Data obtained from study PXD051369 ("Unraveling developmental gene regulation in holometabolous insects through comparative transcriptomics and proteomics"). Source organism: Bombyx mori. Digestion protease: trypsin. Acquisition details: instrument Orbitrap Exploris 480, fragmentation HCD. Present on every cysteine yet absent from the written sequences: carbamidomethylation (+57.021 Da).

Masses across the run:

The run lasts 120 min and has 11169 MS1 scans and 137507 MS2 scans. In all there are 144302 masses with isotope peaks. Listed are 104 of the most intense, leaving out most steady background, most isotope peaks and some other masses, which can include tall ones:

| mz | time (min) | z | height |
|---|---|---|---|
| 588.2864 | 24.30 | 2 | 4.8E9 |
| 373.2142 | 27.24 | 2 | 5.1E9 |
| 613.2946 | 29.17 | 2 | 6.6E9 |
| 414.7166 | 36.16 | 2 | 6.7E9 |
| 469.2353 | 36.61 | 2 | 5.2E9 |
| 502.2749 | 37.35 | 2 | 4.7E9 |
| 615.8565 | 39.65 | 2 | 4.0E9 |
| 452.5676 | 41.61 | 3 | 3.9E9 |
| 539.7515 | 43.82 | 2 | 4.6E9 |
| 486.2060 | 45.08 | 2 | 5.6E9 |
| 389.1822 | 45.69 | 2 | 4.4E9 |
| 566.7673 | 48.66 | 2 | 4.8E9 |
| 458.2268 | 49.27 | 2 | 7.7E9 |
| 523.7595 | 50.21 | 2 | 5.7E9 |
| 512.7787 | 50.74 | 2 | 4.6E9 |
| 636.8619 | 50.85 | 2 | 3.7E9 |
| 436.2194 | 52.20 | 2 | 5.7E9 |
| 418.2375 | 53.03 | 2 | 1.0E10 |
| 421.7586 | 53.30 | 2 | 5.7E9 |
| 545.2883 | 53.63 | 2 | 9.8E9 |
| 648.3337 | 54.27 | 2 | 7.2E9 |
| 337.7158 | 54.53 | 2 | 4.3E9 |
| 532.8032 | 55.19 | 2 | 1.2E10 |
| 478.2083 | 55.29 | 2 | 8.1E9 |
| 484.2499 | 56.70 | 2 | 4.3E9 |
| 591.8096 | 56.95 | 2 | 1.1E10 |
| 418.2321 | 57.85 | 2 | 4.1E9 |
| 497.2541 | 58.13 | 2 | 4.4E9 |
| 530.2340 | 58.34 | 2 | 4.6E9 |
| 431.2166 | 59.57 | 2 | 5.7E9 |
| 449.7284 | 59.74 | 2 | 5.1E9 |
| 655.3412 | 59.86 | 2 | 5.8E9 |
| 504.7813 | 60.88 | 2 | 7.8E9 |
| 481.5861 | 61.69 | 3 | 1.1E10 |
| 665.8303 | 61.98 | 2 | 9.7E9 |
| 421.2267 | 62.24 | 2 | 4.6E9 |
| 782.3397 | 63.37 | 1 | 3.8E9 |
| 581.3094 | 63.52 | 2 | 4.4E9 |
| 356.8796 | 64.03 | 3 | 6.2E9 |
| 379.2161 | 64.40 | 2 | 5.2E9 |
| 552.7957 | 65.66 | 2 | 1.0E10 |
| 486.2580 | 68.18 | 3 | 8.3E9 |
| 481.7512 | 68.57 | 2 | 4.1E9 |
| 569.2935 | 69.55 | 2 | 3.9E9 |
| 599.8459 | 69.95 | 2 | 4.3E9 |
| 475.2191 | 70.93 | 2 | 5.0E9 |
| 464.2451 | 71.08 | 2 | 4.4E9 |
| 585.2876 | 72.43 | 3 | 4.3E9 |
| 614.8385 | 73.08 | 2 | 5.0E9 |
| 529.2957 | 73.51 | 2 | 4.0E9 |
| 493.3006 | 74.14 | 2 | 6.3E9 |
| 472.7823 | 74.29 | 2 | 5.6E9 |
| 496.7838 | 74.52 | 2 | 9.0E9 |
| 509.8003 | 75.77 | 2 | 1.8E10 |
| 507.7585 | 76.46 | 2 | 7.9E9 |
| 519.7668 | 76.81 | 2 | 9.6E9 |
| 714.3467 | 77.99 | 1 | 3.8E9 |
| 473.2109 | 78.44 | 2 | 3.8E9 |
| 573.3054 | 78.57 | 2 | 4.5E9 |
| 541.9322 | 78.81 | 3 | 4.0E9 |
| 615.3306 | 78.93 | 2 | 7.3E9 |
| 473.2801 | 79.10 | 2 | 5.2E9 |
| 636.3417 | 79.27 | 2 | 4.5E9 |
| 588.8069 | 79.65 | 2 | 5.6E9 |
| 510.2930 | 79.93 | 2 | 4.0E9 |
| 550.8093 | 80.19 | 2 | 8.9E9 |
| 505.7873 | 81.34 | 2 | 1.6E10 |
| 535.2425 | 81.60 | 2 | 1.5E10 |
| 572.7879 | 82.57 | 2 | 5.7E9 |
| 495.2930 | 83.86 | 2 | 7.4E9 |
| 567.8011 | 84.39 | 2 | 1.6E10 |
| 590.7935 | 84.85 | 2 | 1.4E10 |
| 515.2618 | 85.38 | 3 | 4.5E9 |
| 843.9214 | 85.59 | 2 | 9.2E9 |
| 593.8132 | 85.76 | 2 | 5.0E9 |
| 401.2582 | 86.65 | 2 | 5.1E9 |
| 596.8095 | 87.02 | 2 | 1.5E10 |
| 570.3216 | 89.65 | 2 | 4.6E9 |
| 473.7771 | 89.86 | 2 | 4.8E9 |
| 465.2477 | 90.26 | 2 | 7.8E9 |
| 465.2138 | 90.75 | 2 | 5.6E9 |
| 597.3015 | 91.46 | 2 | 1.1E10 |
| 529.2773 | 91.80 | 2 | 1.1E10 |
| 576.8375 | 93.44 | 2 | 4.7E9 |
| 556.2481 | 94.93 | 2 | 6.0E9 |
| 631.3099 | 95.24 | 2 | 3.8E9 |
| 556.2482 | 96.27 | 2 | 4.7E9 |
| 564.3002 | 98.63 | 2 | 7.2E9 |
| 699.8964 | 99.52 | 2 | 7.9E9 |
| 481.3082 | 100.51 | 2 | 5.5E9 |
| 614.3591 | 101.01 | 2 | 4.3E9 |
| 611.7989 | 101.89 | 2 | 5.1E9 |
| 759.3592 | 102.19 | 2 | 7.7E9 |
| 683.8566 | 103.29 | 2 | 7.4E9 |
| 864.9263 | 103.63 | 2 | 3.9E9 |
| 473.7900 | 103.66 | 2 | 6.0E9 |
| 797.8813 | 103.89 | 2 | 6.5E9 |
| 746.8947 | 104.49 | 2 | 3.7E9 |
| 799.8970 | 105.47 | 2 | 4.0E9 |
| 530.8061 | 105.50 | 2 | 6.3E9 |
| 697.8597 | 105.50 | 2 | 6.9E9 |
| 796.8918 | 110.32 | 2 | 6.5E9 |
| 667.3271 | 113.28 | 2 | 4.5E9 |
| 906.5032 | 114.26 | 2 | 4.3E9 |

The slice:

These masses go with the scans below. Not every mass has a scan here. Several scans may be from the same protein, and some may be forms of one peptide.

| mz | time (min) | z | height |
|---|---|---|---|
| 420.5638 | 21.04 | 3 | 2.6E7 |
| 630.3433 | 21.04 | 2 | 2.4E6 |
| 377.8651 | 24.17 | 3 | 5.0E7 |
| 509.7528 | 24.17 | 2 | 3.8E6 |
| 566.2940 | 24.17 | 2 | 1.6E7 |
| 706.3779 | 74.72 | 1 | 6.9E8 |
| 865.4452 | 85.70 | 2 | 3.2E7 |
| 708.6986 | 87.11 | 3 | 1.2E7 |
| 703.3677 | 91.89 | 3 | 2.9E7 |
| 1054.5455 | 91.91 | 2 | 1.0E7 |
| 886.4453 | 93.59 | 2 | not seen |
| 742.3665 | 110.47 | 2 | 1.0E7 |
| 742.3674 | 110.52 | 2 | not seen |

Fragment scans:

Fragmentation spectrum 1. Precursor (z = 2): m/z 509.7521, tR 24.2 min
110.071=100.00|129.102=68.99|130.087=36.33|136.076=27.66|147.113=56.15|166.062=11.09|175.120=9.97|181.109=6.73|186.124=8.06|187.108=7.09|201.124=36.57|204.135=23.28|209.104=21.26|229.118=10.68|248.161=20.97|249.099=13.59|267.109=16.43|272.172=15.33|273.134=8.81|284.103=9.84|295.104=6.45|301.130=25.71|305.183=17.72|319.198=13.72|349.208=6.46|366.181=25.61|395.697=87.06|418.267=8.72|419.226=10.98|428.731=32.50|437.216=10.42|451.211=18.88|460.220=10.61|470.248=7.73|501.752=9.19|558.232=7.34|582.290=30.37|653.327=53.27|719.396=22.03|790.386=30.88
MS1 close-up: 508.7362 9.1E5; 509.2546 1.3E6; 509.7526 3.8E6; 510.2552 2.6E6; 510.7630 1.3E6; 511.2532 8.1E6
Interpreted peaks: H immonium at 110.07 | y7^2 at 395.70 | y1-18 at 129.10 | y1 at 147.11 | y6 at 653.33 | a2 at 201.12 | y1-17 at 130.09 | y7 at 790.39 | y5 at 582.29 | Y immonium at 136.08 | b3 at 366.18 | y2 at 204.14 | internal HA at 209.10 | y8-18^2 at 451.21 | y3 at 305.18 | internal EH at 267.11 | internal EH-18 at 249.10 | y4 at 419.23 | b2 at 229.12 | y8^2 at 460.22 | b4 at 437.22 | y2-18 at 186.12 | y2-17 at 187.11 | internal HA-28 at 181.11
Best candidate: VEHAYNTGK [secure, 99%]

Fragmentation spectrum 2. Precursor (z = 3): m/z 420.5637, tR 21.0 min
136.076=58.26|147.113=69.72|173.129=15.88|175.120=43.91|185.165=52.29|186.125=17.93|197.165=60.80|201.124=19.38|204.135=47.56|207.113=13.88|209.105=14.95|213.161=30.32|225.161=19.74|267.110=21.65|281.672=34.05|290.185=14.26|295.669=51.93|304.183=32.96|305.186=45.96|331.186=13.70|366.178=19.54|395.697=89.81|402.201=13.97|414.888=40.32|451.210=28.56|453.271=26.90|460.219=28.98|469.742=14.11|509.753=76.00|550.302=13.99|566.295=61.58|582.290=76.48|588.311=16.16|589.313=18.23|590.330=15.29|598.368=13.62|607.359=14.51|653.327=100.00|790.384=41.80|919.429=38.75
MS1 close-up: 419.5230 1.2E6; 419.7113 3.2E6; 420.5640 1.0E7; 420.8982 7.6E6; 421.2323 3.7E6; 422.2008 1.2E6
Against scan 1, the neutral mass is about 241.18 Da heavier. Recurring here: that scan's y1, y2, y3, y5, y6, y7, y7^2 and y8^2. Shifted by that mass: scan 1's b3 to 607.36 (b5 here).
Interpreted peaks: y6 at 653.33 | y7^2 at 395.70 | y5 at 582.29 | y9^2 at 509.75 | y1 at 147.11 | y10^2 at 566.30 | Y immonium at 136.08 | internal IV-28 at 185.17 | b5-17^2 at 295.67 | y2 at 204.14 | y3 at 305.19 | y7 at 790.38 | precursor-17^3 at 414.89 | y8 at 919.43 | b5^2 at 304.18 | internal IV at 213.16 | y8^2 at 460.22 | y8-18^2 at 451.21 | b4-17 at 453.27 | internal EH at 267.11 | b2-17 at 225.16 | internal VEH at 366.18 | y2-18 at 186.13 | b5-17 at 590.33 | internal HA at 209.11 | b5 at 607.36 | b8-17^2 at 469.74 | y4-17 at 402.20 | b6-17^2 at 331.19
Best candidate: KIVEHAYNTGK [secure, 99%]

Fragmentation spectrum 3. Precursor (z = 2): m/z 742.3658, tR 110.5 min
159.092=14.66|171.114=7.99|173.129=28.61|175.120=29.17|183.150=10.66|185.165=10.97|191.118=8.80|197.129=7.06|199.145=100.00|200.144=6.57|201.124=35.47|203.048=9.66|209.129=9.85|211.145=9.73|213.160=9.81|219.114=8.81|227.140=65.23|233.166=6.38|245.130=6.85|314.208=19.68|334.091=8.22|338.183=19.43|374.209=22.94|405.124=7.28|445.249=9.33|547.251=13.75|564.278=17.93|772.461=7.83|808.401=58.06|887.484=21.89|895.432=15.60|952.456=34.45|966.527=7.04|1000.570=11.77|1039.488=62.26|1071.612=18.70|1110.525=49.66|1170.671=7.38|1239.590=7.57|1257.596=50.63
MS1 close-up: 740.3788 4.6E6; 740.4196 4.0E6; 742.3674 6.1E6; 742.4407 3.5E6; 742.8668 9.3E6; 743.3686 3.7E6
Interpreted peaks: a2 at 199.15 | b2 at 227.14 | y9 at 1039.49 | y6 at 808.40 | y11 at 1257.60 | y10 at 1110.53 | y8 at 952.46 | y1 at 175.12 | b3 at 374.21 | y2 at 338.18 | y4 at 564.28 | y7 at 895.43 | y4-17 at 547.25 | b2-18 at 209.13 | b4 at 445.25 | internal FA at 219.11 | internal FA-28 at 191.12 | y11-18 at 1239.59 | internal PF at 245.13
Best candidate: [+42.0106]-AIFASGSPFPEYR [favoured, 80%]; something else [outside chance, 20%]

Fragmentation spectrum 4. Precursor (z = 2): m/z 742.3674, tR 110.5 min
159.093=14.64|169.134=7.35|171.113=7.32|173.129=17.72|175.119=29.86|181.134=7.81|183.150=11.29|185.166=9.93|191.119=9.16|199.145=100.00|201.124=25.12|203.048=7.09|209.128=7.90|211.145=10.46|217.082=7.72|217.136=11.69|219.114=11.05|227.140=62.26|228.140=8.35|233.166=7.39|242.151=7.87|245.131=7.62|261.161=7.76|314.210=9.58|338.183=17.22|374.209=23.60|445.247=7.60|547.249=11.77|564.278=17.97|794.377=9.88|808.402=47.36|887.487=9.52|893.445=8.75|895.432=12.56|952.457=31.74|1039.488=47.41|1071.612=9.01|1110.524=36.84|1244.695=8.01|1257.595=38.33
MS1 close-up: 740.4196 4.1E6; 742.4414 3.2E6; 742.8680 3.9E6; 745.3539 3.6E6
Interpreted peaks: a2 at 199.15 | b2 at 227.14 | y9 at 1039.49 | y6 at 808.40 | y11 at 1257.60 | y10 at 1110.52 | y8 at 952.46 | y1 at 175.12 | b3 at 374.21 | y4 at 564.28 | y2 at 338.18 | y7 at 895.43 | y4-17 at 547.25 | internal PF-28 at 217.14 | internal FA at 219.11 | internal FA-28 at 191.12 | b2-18 at 209.13 | internal IF at 261.16 | internal PF at 245.13 | b4 at 445.25 | internal IF-28 at 233.17
Best candidate: [+42.0106]-AIFASGSPFPEYR [favoured, 80%]; something else [outside chance, 20%]

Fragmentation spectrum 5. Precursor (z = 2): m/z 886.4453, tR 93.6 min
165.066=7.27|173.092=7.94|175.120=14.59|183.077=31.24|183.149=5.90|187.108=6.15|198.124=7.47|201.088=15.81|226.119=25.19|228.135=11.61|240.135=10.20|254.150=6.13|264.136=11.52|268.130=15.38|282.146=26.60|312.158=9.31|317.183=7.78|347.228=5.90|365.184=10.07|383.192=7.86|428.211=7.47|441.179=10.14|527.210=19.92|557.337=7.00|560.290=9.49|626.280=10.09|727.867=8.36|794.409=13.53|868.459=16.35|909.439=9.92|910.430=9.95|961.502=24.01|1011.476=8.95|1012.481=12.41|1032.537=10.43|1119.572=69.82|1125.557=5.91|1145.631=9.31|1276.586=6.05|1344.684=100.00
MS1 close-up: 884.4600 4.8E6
Interpreted peaks: y11 at 1344.68 | y9 at 1119.57 | b2-18 at 183.08 | b3-18 at 282.15 | internal QP at 226.12 | b2 at 201.09 | y1 at 175.12 | y6 at 794.41 | internal VQ at 228.14 | y7 at 909.44 | y9^2 at 560.29 | y12-18^2 at 727.87 | a2 at 173.09 | internal QP-28 at 198.12 | b4 at 428.21 | internal SV at 187.11
Best candidate: [+42.0106]-ASVQPQPLDTEEFIR [outside chance, 35%]; something else [favoured, 65%]

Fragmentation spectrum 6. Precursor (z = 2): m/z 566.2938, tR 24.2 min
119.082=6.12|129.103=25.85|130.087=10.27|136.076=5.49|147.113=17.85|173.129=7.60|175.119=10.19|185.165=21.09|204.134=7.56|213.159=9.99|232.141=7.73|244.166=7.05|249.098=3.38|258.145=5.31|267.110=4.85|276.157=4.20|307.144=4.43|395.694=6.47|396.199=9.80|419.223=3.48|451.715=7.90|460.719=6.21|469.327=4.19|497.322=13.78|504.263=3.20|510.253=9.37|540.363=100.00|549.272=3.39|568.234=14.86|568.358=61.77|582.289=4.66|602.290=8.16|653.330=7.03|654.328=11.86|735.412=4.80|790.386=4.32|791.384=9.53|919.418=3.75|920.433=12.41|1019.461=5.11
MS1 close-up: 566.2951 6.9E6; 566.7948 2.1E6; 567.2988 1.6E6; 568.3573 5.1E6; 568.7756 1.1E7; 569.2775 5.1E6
Against scan 1, this peptide measures about 113.08 Da heavier. The two peak together, so the shorter may have broken off the longer in the ion source. Recurring here: that scan's y1, y2, y4, y5, y6, y7 and y7^2.
Interpreted peaks: y1-18 at 129.10 | a2 at 185.17 | y1 at 147.11 | y1-17 at 130.09 | b2 at 213.16 | y2 at 204.13 | y6 at 653.33 | y7^2 at 395.69 | Y immonium at 136.08 | y5 at 582.29 | y7 at 790.39 | y8 at 919.42 | y4 at 419.22
Best candidate: IVEHAYNTGK [secure, 99%]

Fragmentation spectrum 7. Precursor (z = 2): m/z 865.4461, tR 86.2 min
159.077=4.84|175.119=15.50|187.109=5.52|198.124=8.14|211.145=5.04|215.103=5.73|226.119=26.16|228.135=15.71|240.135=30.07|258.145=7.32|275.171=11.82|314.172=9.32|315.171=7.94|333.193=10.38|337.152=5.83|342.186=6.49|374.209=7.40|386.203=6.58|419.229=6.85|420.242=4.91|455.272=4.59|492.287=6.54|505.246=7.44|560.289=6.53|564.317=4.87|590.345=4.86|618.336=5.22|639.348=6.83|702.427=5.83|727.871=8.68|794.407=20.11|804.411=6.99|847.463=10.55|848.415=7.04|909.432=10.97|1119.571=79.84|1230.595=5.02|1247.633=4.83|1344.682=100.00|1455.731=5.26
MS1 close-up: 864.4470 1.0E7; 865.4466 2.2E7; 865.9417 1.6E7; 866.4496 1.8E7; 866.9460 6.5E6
Interpreted peaks: y11 at 1344.68 | y9 at 1119.57 | b3-18 at 240.14 | internal QP at 226.12 | y6 at 794.41 | internal VQ at 228.14 | y1 at 175.12 | y7 at 909.43 | y12-18^2 at 727.87 | internal QP-28 at 198.12 | b3 at 258.15 | b4 at 386.20 | y9^2 at 560.29 | internal SV at 187.11 | internal PL at 211.15 | y10-17 at 1230.60 | y4 at 564.32 | b2 at 159.08 | y10 at 1247.63
Best candidate: ASVQPQPLDTEEFIR [secure, 99%]

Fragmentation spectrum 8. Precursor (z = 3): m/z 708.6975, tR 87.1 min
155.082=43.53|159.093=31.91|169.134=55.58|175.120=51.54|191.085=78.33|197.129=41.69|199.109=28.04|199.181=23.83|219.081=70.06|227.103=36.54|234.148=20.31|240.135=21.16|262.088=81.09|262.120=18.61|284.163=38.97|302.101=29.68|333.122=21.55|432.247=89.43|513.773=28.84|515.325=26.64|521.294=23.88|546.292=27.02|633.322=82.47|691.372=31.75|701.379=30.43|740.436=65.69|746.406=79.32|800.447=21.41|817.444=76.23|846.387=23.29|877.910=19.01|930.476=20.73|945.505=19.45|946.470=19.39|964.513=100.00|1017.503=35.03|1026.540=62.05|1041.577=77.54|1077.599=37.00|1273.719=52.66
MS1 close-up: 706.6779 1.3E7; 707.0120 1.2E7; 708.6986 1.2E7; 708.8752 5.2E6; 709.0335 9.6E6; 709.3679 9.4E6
Interpreted peaks: y9 at 964.51 | y4 at 432.25 | y6 at 633.32 | y7 at 746.41 | a2 at 191.09 | y8 at 817.44 | b2 at 219.08 | internal PV-28 at 169.13 | y12 at 1273.72 | b2-64 at 155.08 | internal PV at 197.13 | y10 at 1077.60 | y3-18^2 at 159.09 | internal PT at 199.11 | y5 at 546.29 | b3 at 333.12 | y2 at 234.15 | internal NF at 262.12
Best candidate: M[+15.9949]ANFNEKPVIFALSNPTSK [secure, 99%]

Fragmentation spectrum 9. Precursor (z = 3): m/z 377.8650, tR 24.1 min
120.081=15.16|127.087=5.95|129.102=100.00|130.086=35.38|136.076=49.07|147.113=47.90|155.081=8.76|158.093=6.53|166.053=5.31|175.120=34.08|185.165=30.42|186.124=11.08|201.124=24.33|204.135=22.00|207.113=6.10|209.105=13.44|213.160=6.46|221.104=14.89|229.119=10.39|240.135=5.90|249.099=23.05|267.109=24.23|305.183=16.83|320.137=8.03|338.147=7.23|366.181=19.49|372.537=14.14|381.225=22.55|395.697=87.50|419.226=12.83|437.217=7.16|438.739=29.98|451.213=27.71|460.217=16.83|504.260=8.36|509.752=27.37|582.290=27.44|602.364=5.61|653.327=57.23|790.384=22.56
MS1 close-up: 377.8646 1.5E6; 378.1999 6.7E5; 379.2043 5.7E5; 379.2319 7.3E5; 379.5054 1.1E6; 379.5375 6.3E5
The same neutral mass as scan 6, in a different charge state and at about the same time. The peaks in common include scan 6's b2, y1, y2, y4, y5, y6, y7 and y7^2.
Interpreted peaks: y1-18 at 129.10 | y7^2 at 395.70 | y6 at 653.33 | Y immonium at 136.08 | y1 at 147.11 | y1-17 at 130.09 | a2 at 185.17 | y8-18^2 at 451.21 | y5 at 582.29 | y9^2 at 509.75 | internal VE-28 at 201.12 | internal EH at 267.11 | internal EH-18 at 249.10 | y7 at 790.38 | y2 at 204.14 | internal VEH at 366.18 | y3 at 305.18 | y8^2 at 460.22 | internal HA at 209.11 | y4 at 419.23 | y2-18 at 186.12 | internal VE at 229.12 | internal EHA-18 at 320.14 | internal EHA at 338.15 | internal VEHA at 437.22 | b2 at 213.16 | b4^2 at 240.14
Best candidate: IVEHAYNTGK [secure, 99%]

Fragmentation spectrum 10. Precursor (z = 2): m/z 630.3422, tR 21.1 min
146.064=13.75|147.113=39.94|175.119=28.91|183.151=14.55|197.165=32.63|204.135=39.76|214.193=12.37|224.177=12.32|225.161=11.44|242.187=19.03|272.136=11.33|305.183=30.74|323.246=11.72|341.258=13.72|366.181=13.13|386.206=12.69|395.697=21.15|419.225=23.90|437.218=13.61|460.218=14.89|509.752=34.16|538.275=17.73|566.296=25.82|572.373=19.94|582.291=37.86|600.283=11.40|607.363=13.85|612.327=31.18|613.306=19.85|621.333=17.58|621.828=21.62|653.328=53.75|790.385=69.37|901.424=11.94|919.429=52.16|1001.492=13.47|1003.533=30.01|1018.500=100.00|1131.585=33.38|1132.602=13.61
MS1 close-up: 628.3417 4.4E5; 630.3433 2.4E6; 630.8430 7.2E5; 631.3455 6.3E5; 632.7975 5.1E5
Same neutral mass as scan 2, in a different charge state and at about the same time. Shared peaks include that scan's y5, y6, y7, y7^2, y8, y8^2, y9^2 and y10^2.
Interpreted peaks: y9 at 1018.50 | y7 at 790.39 | y6 at 653.33 | y8 at 919.43 | y1 at 147.11 | y2 at 204.14 | y5 at 582.29 | y9^2 at 509.75 | y10 at 1131.59 | y3 at 305.18 | y10^2 at 566.30 | y4 at 419.23 | precursor-17^2 at 621.83 | y7^2 at 395.70 | b2 at 242.19 | precursor-18^2 at 621.33 | y8^2 at 460.22 | b5 at 607.36 | b3 at 341.26 | internal VEHA at 437.22 | internal VEH at 366.18 | a2 at 214.19 | b2-18 at 224.18 | y8-18 at 901.42 | b3-18 at 323.25 | b2-17 at 225.16
Best candidate: KIVEHAYNTGK [secure, 99%]

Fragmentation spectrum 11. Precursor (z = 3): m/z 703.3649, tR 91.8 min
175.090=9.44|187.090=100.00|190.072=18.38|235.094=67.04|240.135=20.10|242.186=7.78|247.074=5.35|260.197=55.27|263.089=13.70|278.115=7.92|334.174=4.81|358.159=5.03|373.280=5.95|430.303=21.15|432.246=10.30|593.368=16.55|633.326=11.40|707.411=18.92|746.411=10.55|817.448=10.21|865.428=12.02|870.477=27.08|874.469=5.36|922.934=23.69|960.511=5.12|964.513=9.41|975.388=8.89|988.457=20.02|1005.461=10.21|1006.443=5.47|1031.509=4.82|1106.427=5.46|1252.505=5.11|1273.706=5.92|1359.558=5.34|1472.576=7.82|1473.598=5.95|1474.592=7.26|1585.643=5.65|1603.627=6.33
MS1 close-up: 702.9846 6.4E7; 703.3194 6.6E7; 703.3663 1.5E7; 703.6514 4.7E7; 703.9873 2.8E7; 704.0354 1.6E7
Compared with scan 8, this peptide measures about 16.00 Da lighter. Recurring here: scan 8's y4, y6, y7, y8, y9 and y12.
Interpreted peaks: y6 at 633.33 | y7 at 746.41 | y4 at 432.25 | y8 at 817.45 | a2 at 175.09 | y9 at 964.51 | y12 at 1273.71 | b9 at 1031.51
Best candidate: MANFNEKPVIFALSNPTSK [probable, 90%]

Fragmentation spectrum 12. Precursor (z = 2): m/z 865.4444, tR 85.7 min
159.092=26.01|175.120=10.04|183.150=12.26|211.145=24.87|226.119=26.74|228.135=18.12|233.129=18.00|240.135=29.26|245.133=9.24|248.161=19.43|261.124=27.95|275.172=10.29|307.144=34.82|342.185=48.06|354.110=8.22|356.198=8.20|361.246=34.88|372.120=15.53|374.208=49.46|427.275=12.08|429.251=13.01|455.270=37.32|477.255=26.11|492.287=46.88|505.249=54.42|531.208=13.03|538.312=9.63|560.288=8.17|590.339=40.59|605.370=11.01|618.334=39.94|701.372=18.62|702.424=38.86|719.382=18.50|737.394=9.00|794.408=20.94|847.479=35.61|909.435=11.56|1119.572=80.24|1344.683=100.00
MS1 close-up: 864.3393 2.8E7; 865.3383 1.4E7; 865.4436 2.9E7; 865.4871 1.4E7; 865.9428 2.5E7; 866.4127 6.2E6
The same precursor as scan 7. The peaks in common include scan 7's y1, y6, y7, y9, y9^2 and y11.
Interpreted peaks: y11 at 1344.68 | y9 at 1119.57 | b3-18 at 240.14 | y6 at 794.41 | y7 at 909.44 | y1 at 175.12 | y9^2 at 560.29
Best candidate: ASVQPQPLDTEEFIR [probable, 90%]

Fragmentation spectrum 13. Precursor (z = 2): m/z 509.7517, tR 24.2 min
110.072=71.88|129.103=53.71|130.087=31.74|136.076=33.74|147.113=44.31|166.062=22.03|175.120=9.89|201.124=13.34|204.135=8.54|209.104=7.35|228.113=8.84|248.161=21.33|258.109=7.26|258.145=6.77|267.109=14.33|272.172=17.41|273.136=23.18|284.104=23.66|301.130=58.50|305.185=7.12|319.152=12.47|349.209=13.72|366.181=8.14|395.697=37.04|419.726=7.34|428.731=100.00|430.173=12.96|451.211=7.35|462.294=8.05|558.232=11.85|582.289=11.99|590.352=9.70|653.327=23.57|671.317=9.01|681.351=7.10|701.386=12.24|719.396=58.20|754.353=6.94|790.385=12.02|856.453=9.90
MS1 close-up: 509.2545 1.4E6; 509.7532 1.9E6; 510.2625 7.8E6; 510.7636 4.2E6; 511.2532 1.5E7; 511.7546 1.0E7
The same precursor as scan 1 and at about the same time. Recurring here: that scan's b3, y1, y2, y3, y5, y6, y7 and y7^2.
Interpreted peaks: H immonium at 110.07 | y1-18 at 129.10 | y1 at 147.11 | y7^2 at 395.70 | Y immonium at 136.08 | y1-17 at 130.09 | y6 at 653.33 | a2 at 201.12 | y7 at 790.39 | y5 at 582.29 | y2 at 204.14 | b3 at 366.18 | y8-18^2 at 451.21 | y3 at 305.19
Best candidate: VEHAYNTGK [secure, 99%]

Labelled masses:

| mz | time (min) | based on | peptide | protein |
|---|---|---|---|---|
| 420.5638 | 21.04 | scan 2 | KIVEHAYNTGK | Malic enzyme (A0A8R2GBT1) |
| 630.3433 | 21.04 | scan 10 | KIVEHAYNTGK | Malic enzyme (A0A8R2GBT1) |
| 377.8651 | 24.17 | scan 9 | IVEHAYNTGK | Malic enzyme (A0A8R2GBT1) |
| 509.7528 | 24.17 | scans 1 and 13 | VEHAYNTGK | Malic enzyme (A0A8R2GBT1) |
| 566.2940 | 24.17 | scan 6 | IVEHAYNTGK | Malic enzyme (A0A8R2GBT1) |
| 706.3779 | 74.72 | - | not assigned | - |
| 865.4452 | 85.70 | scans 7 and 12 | ASVQPQPLDTEEFIR | Malic enzyme (A0A8R2GBT1) |
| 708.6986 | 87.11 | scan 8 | M[+15.9949]ANFNEKPVIFALSNPTSK | Malic enzyme (A0A8R2GBT1) |
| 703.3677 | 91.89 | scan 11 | MANFNEKPVIFALSNPTSK | Malic enzyme (A0A8R2GBT1) |
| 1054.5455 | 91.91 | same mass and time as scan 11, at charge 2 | MANFNEKPVIFALSNPTSK | Malic enzyme (A0A8R2GBT1) |
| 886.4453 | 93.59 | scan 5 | [+42.0106]-ASVQPQPLDTEEFIR (only a guess) | Malic enzyme (A0A8R2GBT1), if the peptide is right |
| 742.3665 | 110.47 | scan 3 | [+42.0106]-AIFASGSPFPEYR (uncertain) | Malic enzyme (A0A8R2GBT1), if the peptide is right |
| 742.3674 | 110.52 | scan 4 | [+42.0106]-AIFASGSPFPEYR (uncertain) | Malic enzyme (A0A8R2GBT1), if the peptide is right |

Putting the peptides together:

- Scans 1, 2, 6, 7, 8, 9, 10, 11, 12 and 13: 5 peptides of Malic enzyme (100101182, A0A8R2GBT1). These scans cover residues 470-488 and 592-617 of its 645 residues. Scans 3, 4 and 5 may belong here too.